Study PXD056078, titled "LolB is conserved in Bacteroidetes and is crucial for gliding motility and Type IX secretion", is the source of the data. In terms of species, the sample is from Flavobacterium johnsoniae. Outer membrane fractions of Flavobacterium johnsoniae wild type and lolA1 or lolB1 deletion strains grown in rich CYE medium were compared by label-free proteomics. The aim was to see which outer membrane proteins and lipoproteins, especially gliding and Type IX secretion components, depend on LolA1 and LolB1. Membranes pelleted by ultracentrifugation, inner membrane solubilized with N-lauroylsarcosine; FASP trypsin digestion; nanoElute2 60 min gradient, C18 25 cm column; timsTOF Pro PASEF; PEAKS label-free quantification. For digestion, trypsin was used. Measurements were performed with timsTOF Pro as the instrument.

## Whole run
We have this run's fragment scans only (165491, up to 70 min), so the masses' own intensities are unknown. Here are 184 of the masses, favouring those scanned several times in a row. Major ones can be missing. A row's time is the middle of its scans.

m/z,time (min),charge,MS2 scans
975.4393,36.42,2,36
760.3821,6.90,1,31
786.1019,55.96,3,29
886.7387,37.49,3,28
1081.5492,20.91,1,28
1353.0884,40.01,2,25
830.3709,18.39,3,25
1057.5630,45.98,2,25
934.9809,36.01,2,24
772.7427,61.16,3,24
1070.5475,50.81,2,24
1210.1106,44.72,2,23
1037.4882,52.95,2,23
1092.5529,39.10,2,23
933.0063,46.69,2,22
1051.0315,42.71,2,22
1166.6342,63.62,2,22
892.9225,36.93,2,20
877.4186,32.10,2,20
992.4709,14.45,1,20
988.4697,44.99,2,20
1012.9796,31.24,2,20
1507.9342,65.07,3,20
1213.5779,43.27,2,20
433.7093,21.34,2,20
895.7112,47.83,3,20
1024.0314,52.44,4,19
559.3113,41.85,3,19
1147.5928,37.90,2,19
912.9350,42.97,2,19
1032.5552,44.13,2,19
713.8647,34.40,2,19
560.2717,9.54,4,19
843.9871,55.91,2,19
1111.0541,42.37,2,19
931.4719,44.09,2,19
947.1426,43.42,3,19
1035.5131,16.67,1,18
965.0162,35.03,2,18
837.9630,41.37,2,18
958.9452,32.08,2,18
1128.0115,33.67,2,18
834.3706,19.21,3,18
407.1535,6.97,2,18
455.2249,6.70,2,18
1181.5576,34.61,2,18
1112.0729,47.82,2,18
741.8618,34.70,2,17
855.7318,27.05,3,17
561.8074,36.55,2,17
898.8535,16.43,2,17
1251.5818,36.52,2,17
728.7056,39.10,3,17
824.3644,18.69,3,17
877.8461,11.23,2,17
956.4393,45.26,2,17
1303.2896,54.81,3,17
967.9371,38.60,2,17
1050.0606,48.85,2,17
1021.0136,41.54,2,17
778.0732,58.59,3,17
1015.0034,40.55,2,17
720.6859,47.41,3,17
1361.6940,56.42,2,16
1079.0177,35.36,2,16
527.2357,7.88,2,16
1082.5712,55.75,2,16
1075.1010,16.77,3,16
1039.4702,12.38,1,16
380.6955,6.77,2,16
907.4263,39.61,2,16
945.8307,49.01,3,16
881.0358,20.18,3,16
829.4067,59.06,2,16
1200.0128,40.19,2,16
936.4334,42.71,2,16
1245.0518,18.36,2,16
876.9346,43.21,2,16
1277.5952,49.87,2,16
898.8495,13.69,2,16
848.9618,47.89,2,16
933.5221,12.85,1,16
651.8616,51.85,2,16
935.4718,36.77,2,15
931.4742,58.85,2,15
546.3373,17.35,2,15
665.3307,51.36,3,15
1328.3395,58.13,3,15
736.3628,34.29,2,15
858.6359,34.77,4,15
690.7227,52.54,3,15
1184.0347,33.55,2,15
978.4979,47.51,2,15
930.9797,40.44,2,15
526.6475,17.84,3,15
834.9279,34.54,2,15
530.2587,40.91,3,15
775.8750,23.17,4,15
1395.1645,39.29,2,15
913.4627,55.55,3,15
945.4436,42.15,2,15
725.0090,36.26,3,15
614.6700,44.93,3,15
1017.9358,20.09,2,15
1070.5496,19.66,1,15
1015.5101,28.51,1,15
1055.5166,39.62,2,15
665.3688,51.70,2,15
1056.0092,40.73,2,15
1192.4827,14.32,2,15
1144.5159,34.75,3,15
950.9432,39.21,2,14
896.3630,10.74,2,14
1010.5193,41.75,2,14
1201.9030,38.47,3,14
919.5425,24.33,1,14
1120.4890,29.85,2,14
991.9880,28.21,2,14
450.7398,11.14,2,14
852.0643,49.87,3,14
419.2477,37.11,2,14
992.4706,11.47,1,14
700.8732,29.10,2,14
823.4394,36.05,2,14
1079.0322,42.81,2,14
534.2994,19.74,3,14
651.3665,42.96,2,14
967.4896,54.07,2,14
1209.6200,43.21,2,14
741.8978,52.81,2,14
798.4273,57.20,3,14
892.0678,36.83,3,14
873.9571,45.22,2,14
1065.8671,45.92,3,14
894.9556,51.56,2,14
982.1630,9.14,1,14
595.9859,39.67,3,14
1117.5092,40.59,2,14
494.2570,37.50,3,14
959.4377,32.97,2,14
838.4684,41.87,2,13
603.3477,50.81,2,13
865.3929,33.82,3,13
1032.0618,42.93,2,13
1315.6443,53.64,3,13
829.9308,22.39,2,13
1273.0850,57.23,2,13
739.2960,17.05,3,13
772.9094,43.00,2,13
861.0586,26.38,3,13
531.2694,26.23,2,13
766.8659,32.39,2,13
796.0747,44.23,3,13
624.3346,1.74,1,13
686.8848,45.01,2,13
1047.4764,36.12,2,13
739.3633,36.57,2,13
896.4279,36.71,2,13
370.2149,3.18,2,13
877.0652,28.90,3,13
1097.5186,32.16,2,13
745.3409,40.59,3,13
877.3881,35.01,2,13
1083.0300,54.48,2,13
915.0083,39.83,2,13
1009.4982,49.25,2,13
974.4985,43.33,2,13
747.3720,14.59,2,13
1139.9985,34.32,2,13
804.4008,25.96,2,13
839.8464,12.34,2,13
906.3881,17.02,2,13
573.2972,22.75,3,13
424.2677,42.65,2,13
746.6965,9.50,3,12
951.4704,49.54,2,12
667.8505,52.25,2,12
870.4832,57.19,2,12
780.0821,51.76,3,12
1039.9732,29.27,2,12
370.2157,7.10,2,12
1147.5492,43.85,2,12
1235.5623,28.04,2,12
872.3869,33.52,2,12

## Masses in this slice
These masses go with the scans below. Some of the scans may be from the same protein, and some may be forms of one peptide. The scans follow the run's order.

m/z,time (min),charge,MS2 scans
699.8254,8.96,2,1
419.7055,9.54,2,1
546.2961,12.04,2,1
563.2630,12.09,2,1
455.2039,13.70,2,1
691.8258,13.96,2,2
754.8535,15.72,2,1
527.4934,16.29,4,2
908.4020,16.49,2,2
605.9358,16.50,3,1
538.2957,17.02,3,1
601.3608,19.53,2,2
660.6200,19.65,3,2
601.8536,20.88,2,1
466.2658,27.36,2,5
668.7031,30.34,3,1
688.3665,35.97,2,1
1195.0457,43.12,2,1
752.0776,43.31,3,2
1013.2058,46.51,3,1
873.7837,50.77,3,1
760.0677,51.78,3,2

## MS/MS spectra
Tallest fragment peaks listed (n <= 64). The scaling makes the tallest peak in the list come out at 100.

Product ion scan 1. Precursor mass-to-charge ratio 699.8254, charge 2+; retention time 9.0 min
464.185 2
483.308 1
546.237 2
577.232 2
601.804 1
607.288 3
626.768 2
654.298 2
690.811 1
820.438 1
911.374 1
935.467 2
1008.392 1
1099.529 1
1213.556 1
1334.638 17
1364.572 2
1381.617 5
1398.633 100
First choice: NADYDKM(+15.99)GNQVK
Certainty: strong, 90%
Ion assignments:
y7+	820.438
y8+	935.467
y10+	1213.556
y10++	607.288
b4+	464.185
b8+	911.374
b10++	577.232
b11++	626.768
b9-NH3+	1008.392
precursor-H2O++	690.811
precursor+	1398.633

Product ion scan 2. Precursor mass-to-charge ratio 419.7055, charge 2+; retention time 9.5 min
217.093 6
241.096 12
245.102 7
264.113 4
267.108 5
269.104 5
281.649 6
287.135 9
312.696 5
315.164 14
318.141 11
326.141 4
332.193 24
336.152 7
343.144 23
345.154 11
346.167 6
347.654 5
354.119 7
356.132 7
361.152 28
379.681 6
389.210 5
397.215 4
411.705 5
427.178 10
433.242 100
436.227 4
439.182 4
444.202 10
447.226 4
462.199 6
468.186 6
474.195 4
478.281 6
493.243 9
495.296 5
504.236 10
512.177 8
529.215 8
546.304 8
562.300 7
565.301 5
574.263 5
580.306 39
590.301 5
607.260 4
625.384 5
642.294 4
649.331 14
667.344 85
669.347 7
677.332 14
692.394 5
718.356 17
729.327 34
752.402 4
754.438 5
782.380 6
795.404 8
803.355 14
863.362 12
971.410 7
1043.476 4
First choice: GNSFTNAK
Certainty: very strong, 99%
Ion assignments:
y3+	332.193
y4+	433.242
y5+	580.306
y6+	667.344
y3-NH3+	315.164
y5-H2O+	562.300
y5-H2O++	281.649
y6-H2O+	649.331
b3-H2O+	241.096
internal-TNA	287.135

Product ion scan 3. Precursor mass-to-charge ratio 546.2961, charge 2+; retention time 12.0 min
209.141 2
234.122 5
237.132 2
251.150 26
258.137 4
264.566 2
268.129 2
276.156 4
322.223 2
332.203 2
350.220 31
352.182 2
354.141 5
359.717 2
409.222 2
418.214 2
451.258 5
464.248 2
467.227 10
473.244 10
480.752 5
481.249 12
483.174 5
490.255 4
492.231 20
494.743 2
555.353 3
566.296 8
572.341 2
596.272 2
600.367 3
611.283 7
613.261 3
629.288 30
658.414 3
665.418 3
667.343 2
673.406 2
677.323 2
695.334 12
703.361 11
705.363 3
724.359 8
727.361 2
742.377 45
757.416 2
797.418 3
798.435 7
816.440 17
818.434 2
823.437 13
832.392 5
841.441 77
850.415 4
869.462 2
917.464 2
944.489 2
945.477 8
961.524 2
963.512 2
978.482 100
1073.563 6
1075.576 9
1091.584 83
First choice: LHVLHTDEK
Certainty: very strong, 99%
Ion assignments:
y2+	276.156
y4+	492.231
y5+	629.288
y6+	742.377
y7+	841.441
b2+	251.150
b3+	350.220
b5+	600.367
b7+	816.440
b8+	945.477
b8++	473.244
y5-H2O+	611.283
y6-H2O+	724.359
y7-H2O+	823.437
y8-H2O++	480.752
y8-NH3++	481.249
b3-H2O+	332.203
b7-H2O+	798.435
a3+	322.223
precursor+	1091.584
internal-HTD	354.141
internal-LHTD	467.227

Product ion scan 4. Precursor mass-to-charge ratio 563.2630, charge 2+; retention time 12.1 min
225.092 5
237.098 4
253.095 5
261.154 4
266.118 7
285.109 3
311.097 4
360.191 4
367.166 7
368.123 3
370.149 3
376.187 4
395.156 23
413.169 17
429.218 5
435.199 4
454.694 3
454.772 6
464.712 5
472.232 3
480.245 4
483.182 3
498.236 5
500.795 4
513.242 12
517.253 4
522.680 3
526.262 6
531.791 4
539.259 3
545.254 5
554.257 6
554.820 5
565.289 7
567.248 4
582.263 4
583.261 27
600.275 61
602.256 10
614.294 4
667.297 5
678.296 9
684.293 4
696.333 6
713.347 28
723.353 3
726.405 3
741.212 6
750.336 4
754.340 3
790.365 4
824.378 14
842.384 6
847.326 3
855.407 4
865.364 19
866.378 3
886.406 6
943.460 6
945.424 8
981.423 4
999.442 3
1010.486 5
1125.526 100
First choice: (-17.03)-QATEISHDNK
Certainty: very strong, 99%
Ion assignments:
y2+	261.154
y3+	376.187
y4+	513.242
y5+	600.275
y6+	713.347
y7+	842.384
y8+	943.460
y8++	472.232
b4+	413.169
b7+	750.336
b8+	865.364
y5-H2O+	582.263
y6-NH3+	696.333
y7-H2O+	824.378
b3-H2O+	266.118
b4-H2O+	395.156
b7-NH3++	367.166
precursor-H2O++	554.257
internal-HD	253.095

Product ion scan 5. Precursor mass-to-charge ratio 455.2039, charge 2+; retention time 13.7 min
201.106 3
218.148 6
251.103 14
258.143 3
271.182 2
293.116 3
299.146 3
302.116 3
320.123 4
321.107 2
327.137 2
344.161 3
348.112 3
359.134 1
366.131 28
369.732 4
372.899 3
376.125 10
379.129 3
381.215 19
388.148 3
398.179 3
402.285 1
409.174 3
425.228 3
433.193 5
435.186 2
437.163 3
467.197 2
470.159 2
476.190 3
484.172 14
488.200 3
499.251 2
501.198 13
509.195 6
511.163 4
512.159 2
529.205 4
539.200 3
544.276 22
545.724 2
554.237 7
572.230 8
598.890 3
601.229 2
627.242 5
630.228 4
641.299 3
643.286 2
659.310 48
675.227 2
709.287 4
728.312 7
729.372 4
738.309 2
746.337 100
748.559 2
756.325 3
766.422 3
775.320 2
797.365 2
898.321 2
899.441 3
First choice: YSDYYAK
Certainty: very strong, 99%
Ion assignments:
y2+	218.148
y3+	381.215
y4+	544.276
y5+	659.310
y6+	746.337
b2+	251.103
b3+	366.131
y5-H2O+	641.299
internal-YY	327.137

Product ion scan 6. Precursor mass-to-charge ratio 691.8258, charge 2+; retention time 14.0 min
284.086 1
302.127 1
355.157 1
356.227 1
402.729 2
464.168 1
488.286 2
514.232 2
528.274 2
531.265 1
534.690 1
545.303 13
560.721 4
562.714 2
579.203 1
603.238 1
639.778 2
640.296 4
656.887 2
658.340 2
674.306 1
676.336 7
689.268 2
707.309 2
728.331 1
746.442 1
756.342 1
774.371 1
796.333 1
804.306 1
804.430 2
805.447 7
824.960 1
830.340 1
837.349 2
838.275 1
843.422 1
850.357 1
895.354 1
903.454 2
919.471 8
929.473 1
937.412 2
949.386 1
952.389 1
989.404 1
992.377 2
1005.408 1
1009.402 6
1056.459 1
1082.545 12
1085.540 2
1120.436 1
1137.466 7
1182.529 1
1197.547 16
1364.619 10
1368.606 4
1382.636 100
Relative to scan 1, the neutral mass is about 16.00 Da lighter. Moved by the same mass: that scan's b8+ to 895.354, y7+ to 804.430, y8+ to 919.471, y10+ to 1197.547.
First choice: NADYDKMGNQVK
Certainty: very strong, 99%
Ion assignments:
y4+	488.286
y5+	545.303
y6+	676.336
y7+	804.430
y7++	402.729
y8+	919.471
y9+	1082.545
y10+	1197.547
b5+	579.203
b6+	707.309
b8+	895.354
b9+	1009.402
b10+	1137.466
y3-H2O+	356.227
y5-NH3+	528.274
b3-NH3+	284.086
b9-NH3+	992.377
b10-NH3+	1120.436
b10-NH3++	560.721
precursor+	1382.636

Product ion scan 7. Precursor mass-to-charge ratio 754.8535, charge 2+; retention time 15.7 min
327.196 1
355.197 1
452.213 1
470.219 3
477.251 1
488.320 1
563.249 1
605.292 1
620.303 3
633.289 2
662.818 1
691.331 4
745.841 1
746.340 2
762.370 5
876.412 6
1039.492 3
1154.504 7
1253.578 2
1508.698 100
First choice: PSAVDYNAAGSAGSNK
Certainty: very strong, 99%
Ion assignments:
y7+	620.303
y8+	691.331
y9+	762.370
y10+	876.412
y11+	1039.492
y12+	1154.504
y13+	1253.578
y14++	662.818
b4+	355.197
b5+	470.219
b6+	633.289
b5-H2O+	452.213
a6+	605.292
precursor-H2O++	745.841
precursor-NH3++	746.340
precursor+	1508.698

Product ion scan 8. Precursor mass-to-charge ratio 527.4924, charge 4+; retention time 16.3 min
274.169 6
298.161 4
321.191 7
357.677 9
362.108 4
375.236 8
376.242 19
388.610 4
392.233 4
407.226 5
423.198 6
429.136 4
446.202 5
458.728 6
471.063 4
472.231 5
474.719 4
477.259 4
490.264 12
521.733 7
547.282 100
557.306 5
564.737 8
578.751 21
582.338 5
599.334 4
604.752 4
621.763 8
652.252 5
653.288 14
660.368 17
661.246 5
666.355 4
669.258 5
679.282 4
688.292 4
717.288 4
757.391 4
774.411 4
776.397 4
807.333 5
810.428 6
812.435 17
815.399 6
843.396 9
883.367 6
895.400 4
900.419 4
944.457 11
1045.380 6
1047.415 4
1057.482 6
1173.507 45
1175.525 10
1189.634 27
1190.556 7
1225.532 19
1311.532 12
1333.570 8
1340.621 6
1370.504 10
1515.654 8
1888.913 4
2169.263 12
First choice: KYVAHDETNDC(+57.02)NIGDTVR
Certainty: very strong, 99%
Ion assignments:
y3+	375.236
y4+	490.264
y5+	547.282
y6+	660.368
y7+	774.411
b5+	599.334
b6++	357.677
b7+	843.396
b8+	944.457
b10+	1173.507
b11+	1333.570
y7-NH3+	757.391
y8-H2O++	458.728
y12-H2O++	688.292
b10-NH3++	578.751
internal-VAHD	423.198

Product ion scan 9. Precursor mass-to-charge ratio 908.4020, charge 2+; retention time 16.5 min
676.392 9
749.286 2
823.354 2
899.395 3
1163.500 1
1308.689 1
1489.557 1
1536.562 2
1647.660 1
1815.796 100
First choice: VAHDETNDC(+57.02)NIGDTVR
Certainty: weak, 60%
Ion assignments:
y10+	1163.500
y14++	823.354
precursor-H2O++	899.395
precursor+	1815.796

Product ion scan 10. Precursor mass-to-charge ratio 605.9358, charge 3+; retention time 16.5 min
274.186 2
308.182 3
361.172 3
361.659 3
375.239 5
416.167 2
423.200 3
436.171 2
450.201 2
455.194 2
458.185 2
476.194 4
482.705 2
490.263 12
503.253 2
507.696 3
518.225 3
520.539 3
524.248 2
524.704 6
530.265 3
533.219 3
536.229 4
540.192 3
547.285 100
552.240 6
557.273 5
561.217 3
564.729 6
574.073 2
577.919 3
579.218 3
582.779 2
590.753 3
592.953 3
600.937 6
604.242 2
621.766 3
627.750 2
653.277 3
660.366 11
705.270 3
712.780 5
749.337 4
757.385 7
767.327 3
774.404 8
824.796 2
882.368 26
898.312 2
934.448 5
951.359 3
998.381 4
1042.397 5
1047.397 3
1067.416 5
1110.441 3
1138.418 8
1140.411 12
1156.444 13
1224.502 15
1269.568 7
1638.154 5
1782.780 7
Against scan 8, this peptide measures about 291.15 Da lighter. Recurring here: that scan's y3+, y4+, y5+, y6+ and y7+. Shifted by that mass: scan 8's b7+ to 552.240 (b5+ here), b10+ to 882.368 (b8+ here), b11+ to 1042.397 (b9+ here).
First choice: VAHDETNDC(+57.02)NIGDTVR
Certainty: very strong, 99%
Ion assignments:
y2+	274.186
y3+	375.239
y4+	490.263
y5+	547.285
y6+	660.366
y7+	774.404
y8+	934.448
b4+	423.200
b5+	552.240
b6+	653.277
b7+	767.327
b8+	882.368
b9+	1042.397
b10+	1156.444
y5-NH3+	530.265
y7-NH3+	757.385
b10-H2O+	1138.418
b13-NH3++	712.780
a5+	524.248

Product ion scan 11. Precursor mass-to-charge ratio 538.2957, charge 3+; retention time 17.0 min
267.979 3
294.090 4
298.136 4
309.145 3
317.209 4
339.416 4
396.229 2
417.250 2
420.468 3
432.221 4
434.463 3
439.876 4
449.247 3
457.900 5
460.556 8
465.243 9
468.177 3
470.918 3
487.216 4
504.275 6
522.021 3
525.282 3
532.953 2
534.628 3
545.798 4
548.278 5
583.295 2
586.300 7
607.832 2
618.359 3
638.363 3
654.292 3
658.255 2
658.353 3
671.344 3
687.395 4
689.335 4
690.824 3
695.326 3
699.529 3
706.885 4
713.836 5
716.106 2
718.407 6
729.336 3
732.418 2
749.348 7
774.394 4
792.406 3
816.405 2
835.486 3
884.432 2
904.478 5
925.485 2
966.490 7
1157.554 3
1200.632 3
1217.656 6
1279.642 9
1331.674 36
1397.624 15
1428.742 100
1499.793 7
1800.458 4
First choice: LAPNQGKGETISVNGK
Certainty: moderate, 70%
Alternative assignments: IAPNQGKGETISVNGK [very weak, 30%]
Mass alone cannot separate the I and L versions.
Ion assignments under the best match:
y4+	417.250
y5+	504.275
y7+	718.407
y9+	904.478
y12+	1217.656
y13+	1331.674
y14+	1428.742
y15+	1499.793
b4+	396.229
y12-NH3+	1200.632
internal-PNQGK	525.282

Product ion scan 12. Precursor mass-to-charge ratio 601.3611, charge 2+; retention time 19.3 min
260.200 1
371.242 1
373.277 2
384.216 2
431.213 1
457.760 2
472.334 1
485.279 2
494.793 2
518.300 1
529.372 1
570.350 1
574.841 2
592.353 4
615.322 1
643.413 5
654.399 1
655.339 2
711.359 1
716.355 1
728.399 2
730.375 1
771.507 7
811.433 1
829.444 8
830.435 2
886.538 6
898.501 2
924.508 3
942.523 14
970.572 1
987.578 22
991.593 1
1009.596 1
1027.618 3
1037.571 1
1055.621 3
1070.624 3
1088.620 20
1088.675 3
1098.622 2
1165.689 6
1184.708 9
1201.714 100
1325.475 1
First choice: LTTDKNGVIIK
Certainty: very strong, 99%
Ion assignments:
y2+	260.200
y3+	373.277
y5+	529.372
y6+	643.413
y7+	771.507
y8+	886.538
y9+	987.578
y10+	1088.620
b4+	431.213
b7+	730.375
b8+	829.444
b9+	942.523
b10+	1055.621
y9-NH3+	970.572
y10-H2O+	1070.624
b6-H2O+	655.339
b8-H2O+	811.433
b9-H2O+	924.508
a10+	1027.618
precursor-H2O++	592.353
precursor+	1201.714

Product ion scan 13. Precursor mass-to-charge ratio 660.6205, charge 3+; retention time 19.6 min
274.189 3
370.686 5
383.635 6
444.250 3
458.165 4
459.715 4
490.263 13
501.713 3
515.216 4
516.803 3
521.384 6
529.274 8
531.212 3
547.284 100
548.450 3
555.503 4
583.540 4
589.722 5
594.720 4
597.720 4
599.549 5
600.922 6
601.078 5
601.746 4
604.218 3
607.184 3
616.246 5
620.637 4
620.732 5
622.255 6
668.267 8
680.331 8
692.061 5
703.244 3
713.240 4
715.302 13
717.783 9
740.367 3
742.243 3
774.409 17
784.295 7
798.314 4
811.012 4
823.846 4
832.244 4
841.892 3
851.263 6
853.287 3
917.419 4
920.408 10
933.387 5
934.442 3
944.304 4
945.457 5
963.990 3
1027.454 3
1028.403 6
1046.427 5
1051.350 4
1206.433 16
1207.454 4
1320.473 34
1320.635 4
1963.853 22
Against scan 8, this peptide measures about 127.10 Da lighter. Recurring here: that scan's y4+, y5+ and y7+. Shifted by that mass: that scan's b10+ to 1046.427 (b9+ here).
First choice: YVAHDETN(+0.98)DC(+57.02)NIGDTVR
Certainty: strong, 95%
Ion assignments:
y2+	274.189
y4+	490.263
y5+	547.284
y7+	774.409
y8+	934.442
y14++	823.846
b6+	715.302
b9+	1046.427
b10+	1206.433
b11+	1320.473
y5-H2O+	529.274
y8-NH3+	917.419
b9-H2O+	1028.403
b10-H2O++	594.720

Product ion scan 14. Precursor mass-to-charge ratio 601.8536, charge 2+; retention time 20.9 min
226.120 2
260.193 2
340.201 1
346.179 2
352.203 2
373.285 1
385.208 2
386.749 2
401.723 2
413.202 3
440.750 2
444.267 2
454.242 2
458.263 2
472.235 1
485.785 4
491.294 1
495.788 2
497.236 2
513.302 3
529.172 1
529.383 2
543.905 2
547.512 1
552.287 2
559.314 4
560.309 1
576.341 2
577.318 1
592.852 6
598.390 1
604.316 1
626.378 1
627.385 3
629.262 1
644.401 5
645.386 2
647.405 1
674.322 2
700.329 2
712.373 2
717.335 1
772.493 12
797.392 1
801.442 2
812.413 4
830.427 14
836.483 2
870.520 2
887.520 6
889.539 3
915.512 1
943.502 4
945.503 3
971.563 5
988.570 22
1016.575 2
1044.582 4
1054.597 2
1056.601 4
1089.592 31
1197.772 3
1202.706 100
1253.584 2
Against scan 12, the neutral mass is about 0.99 Da heavier. Shared peaks include that scan's y2+ and y3+. Moved by the same mass: that scan's b8+ to 830.427, b9+ to 943.502, b10+ to 1056.601, y6+ to 644.401, y7+ to 772.493.
First choice: LTTDKN(+0.98)GVIIK
Certainty: strong, 90%
Ion assignments:
y2+	260.193
y3+	373.285
y6+	644.401
y7+	772.493
y7++	386.749
y8+	887.520
y8++	444.267
y9+	988.570
b5+	559.314
b8+	830.427
b9+	943.502
b10+	1056.601
y9-H2O++	485.785
b4-H2O+	413.202
b8-H2O+	812.413
a9+	915.512
precursor-H2O++	592.852
precursor+	1202.706
internal-N(+0.98)GVI	385.208

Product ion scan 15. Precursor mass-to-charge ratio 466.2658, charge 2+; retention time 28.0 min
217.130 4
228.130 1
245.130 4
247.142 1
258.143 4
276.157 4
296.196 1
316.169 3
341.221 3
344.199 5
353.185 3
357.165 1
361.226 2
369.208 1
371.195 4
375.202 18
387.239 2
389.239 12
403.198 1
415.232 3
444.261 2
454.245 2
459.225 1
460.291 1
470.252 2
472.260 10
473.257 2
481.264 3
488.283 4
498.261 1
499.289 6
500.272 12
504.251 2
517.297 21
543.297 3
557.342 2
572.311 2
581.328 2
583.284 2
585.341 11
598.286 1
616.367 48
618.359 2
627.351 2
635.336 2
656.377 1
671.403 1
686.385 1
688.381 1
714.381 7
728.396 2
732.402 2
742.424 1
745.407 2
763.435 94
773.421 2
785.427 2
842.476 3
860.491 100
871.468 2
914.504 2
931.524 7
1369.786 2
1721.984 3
First choice: APFVQIEK
Certainty: very strong, 99%
Ion assignments:
y2+	276.157
y3+	389.239
y4+	517.297
y5+	616.367
y6+	763.435
y7+	860.491
b3+	316.169
b4+	415.232
b5+	543.297
b6+	656.377
b7+	785.427
y2-H2O+	258.143
y4-H2O+	499.289
y4-NH3+	500.272
y7-H2O+	842.476
a4+	387.239
precursor+	931.524
internal-PF	245.130
internal-FV	247.142
internal-VQI	341.221
internal-PFV	344.199
internal-QIE-H2O	353.185
internal-QIE	371.195
internal-FVQ	375.202
internal-PFVQI	585.341
internal-PFVQIE	714.381

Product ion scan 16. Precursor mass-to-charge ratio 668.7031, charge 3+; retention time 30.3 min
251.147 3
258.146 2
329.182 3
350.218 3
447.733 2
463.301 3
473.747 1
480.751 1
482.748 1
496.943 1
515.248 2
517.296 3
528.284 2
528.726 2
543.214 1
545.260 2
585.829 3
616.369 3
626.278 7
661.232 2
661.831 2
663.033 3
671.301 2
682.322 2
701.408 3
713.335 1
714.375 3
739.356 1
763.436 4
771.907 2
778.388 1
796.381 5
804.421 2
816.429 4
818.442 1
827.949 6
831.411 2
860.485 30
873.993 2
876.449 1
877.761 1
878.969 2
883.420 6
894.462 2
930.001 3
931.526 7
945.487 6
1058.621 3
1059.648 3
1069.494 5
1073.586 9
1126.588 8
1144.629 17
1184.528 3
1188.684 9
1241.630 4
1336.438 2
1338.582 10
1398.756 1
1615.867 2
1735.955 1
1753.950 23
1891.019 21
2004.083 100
Relative to scan 3, the neutral mass is about 912.51 Da heavier. Shared peaks include that scan's b2+, b3+, b7+ and b8+. Moved by the same mass: scan 3's y2+ to 1188.684 (y10+ here), y7+ to 1753.950 (y15+ here).
First choice: LHVLHTDEKAPFVQIEK
Certainty: very strong, 99%
Ion assignments:
y4+	517.296
y5+	616.369
y6+	763.436
y7+	860.485
y8+	931.526
y10+	1188.684
y14++	827.949
y15+	1753.950
y16+	1891.019
b2+	251.147
b3+	350.218
b4+	463.301
b6+	701.408
b7+	816.429
b8+	945.487
b9+	1073.586
b10+	1144.629
b14+	1615.867
y2-H2O+	258.146
y10-H2O++	585.829
y15-H2O+	1735.955
b9-H2O++	528.284
b10-H2O+	1126.588
precursor-NH3+++	663.033
precursor+	2004.083
internal-EKA	329.182

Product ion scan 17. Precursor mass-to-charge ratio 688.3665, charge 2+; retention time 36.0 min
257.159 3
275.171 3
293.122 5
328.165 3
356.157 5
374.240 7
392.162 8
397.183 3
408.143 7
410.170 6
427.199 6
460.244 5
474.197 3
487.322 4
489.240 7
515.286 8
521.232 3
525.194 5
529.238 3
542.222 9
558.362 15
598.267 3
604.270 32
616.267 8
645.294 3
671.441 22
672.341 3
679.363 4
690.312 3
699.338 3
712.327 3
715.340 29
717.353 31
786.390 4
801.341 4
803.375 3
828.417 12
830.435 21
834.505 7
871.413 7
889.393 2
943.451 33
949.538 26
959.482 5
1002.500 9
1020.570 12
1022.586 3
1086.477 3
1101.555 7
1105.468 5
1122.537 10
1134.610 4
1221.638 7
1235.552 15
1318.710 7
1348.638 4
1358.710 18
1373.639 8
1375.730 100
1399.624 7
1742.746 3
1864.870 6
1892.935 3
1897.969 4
First choice: GPSNADYLALVQK
Certainty: very strong, 99%
Ion assignments:
y2+	275.171
y3+	374.240
y4+	487.322
y5+	558.362
y6+	671.441
y7+	834.505
y8+	949.538
y9+	1020.570
y10+	1134.610
y11+	1221.638
y12+	1318.710
b4+	356.157
b5+	427.199
b6+	542.222
b9+	889.393
b10+	1002.500
b11+	1101.555
y2-H2O+	257.159
b5-NH3+	410.170
b6-NH3+	525.194
b8-NH3+	801.341
precursor-H2O++	679.363

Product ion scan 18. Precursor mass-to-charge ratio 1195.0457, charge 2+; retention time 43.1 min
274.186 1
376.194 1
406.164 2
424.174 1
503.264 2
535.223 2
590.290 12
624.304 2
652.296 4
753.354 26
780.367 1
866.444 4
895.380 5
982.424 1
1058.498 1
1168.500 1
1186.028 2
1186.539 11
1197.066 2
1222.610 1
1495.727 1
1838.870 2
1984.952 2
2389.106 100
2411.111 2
First choice: EFEFVQDSANNELIYSNDVR
Certainty: very strong, 99%
Ion assignments:
y2+	274.186
y4+	503.264
y5+	590.290
y6+	753.354
y7+	866.444
y10+	1222.610
b3+	406.164
b5+	652.296
b6+	780.367
b7+	895.380
b8+	982.424
b4-H2O+	535.223
a5+	624.304
precursor-H2O++	1186.028
precursor-NH3++	1186.539
precursor+	2389.106

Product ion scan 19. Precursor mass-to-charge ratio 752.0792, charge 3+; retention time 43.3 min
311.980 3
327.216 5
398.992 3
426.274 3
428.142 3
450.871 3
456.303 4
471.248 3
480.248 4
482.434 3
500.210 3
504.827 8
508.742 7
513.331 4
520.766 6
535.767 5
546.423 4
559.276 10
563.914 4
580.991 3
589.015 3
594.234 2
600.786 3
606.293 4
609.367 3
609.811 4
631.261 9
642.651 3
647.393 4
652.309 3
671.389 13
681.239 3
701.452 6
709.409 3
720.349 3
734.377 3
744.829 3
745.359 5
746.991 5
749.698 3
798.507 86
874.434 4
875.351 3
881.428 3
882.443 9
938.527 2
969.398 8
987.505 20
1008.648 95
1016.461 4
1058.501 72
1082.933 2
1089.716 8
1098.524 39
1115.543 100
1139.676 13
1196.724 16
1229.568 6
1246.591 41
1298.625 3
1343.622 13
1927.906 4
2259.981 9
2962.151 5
First choice: no reliable match

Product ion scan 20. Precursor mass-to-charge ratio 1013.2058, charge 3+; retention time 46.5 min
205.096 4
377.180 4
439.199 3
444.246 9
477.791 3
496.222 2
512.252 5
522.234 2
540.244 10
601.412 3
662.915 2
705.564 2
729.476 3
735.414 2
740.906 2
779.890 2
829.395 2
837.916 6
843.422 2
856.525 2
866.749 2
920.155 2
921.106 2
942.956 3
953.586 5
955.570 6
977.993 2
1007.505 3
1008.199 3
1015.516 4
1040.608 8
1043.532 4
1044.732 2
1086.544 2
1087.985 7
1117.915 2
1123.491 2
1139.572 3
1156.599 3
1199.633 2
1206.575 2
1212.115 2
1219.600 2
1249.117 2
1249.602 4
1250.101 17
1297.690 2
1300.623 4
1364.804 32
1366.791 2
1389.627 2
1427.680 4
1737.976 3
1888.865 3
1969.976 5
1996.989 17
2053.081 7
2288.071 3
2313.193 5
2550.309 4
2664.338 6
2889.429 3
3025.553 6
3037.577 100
First choice: KSDIPVDMVTASGSGLDPNISPQGALIQVK
Certainty: strong, 90%
Ion assignments:
y8+	856.525
y9+	953.586
y10+	1040.608
y13+	1364.804
y21+	2053.081
y24++	1199.633
y26++	1297.690
b4+	444.246
b10+	1086.544
b16++	779.890
b19++	942.956
b25++	1219.600
b27+	2664.338
b11-H2O+	1139.572
b15-H2O+	1427.680
precursor-NH3+++	1007.505
precursor+	3037.577

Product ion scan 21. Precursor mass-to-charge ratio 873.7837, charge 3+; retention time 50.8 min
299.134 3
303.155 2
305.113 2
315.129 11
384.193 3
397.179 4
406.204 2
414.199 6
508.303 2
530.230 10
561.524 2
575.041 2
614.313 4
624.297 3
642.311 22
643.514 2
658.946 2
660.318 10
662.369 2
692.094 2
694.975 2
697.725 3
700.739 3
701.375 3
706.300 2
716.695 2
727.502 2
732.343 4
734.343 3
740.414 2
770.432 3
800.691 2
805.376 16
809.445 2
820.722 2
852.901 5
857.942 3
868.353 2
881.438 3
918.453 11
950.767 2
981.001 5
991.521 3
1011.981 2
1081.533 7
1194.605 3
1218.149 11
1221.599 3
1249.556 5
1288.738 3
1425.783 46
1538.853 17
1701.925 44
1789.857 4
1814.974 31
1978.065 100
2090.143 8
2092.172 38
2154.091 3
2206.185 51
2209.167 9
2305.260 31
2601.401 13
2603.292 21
First choice: GQEVDIYLYLPEGQLLKPDSSVR
Certainty: strong, 90%
Ion assignments:
y13+	1425.783
y14+	1538.853
y15+	1701.925
y16+	1814.974
y17+	1978.065
y19+	2206.185
y20+	2305.260
b3+	315.129
b4+	414.199
b6+	642.311
b7+	805.376
b8+	918.453
b9+	1081.533
b10+	1194.605
b4-NH3+	397.179
b6-H2O+	624.297
b19-H2O+	2154.091
a6+	614.313

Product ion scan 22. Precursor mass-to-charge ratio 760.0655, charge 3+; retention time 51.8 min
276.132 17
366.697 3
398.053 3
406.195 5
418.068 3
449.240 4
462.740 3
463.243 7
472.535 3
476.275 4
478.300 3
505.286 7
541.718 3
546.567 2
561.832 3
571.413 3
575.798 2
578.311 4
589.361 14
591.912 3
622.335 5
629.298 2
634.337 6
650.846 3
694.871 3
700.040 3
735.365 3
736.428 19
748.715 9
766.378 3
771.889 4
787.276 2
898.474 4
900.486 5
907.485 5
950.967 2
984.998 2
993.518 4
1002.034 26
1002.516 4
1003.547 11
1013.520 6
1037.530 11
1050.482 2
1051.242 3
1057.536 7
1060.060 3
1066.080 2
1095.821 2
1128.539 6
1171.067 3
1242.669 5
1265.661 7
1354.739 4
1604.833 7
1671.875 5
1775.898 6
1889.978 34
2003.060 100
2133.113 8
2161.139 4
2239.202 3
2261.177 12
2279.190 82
First choice: FQINGNHLILDNYFLTDIK
Certainty: very strong, 99%
Ion assignments:
y4+	476.275
y5+	589.361
y6+	736.428
y8+	1013.520
y9+	1128.539
y11+	1354.739
y15+	1775.898
y16+	1889.978
y17+	2003.060
y17++	1002.034
y18++	1066.080
b2+	276.132
b7++	406.195
b8++	462.740
b11+	1265.661
b13++	771.889
y17-NH3++	993.518
b18-H2O++	1057.536

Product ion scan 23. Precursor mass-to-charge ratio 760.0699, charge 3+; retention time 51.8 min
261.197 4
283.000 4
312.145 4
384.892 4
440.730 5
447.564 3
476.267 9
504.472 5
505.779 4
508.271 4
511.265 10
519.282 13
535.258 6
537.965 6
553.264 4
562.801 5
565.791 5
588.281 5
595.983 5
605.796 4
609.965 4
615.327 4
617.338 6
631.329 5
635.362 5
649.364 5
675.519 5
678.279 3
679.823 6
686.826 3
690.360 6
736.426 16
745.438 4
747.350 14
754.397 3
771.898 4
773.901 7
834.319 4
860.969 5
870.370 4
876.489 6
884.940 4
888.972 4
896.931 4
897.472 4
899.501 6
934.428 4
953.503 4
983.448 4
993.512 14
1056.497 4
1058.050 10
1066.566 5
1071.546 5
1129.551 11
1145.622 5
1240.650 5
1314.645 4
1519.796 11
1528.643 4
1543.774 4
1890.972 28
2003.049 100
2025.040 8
The same precursor as scan 22 and at about the same time. The peaks in common include that scan's b13++, y4+, y6+ and y17+.
First choice: FQINGNHLILDNYFLTDIK
Certainty: strong, 90%
Ion assignments:
y4+	476.267
y6+	736.426
y7+	899.501
y17+	2003.049
b9++	519.282
b12++	690.360
b13++	771.898
y17-NH3++	993.512
b18-NH3++	1058.050
precursor-NH3+++	754.397

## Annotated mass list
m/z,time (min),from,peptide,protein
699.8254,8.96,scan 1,NADYDKM(+15.99)GNQVK,"Phage shock protein C, PspC (A5FNI3)"
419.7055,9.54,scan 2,GNSFTNAK,"Phage shock protein C, PspC (A5FNI3)"
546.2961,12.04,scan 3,LHVLHTDEK,"Phage shock protein C, PspC (A5FNI3)"
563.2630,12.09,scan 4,(-17.03)-QATEISHDNK,"Phage shock protein C, PspC (A5FNI3)"
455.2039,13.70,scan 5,YSDYYAK,"Phage shock protein C, PspC (A5FNI3)"
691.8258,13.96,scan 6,NADYDKMGNQVK,"Phage shock protein C, PspC (A5FNI3)"
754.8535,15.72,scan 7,PSAVDYNAAGSAGSNK,kdpC
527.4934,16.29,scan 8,KYVAHDETNDC(+57.02)NIGDTVR,rpsQ
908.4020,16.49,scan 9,VAHDETNDC(+57.02)NIGDTVR (uncertain),"rpsQ, if the peptide is right"
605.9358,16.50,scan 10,VAHDETNDC(+57.02)NIGDTVR,rpsQ
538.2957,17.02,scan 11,LAPNQGKGETISVNGK (I or L uncertain),kdpC
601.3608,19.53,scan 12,LTTDKNGVIIK,"Phage shock protein C, PspC (A5FNI3)"
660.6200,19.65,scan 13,YVAHDETN(+0.98)DC(+57.02)NIGDTVR,rpsQ
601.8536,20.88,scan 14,LTTDKN(+0.98)GVIIK,"Phage shock protein C, PspC (A5FNI3)"
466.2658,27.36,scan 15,APFVQIEK,"Phage shock protein C, PspC (A5FNI3)"
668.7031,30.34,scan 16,LHVLHTDEKAPFVQIEK,"Phage shock protein C, PspC (A5FNI3)"
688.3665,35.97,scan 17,GPSNADYLALVQK,kdpC
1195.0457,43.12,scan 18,EFEFVQDSANNELIYSNDVR,"Phage shock protein C, PspC (A5FNI3)"
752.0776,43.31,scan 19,unknown,-
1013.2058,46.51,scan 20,KSDIPVDMVTASGSGLDPNISPQGALIQVK,kdpC
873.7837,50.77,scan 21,GQEVDIYLYLPEGQLLKPDSSVR,"Phage shock protein C, PspC (A5FNI3)"
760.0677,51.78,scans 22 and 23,FQINGNHLILDNYFLTDIK,"Phage shock protein C, PspC (A5FNI3)"

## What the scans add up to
- Scans 1, 2, 3, 4, 5, 6, 12, 14, 15, 16, 18, 21, 22 and 23: 11 peptides of Phage shock protein C, PspC (Fjoh_0196, A5FNI3). These scans cover residues 200-211, 341-350, 371-377, 384-420, 424-431, 441-459, 464-486 and 566-576 of its 578 residues.
- Scans 7, 11, 17 and 20: 4 peptides of Potassium-transporting ATPase KdpC subunit (kdpC, A5FIF7). These scans cover residues 32-47, 68-96 and 110-139 of its 183 residues.
- Scans 8, 10 and 13: 3 peptides of Small ribosomal subunit protein uS17 (rpsQ, A0A1M5L8M4). These scans cover residues 46-63 of its 86 residues. Scan 9 may belong here too.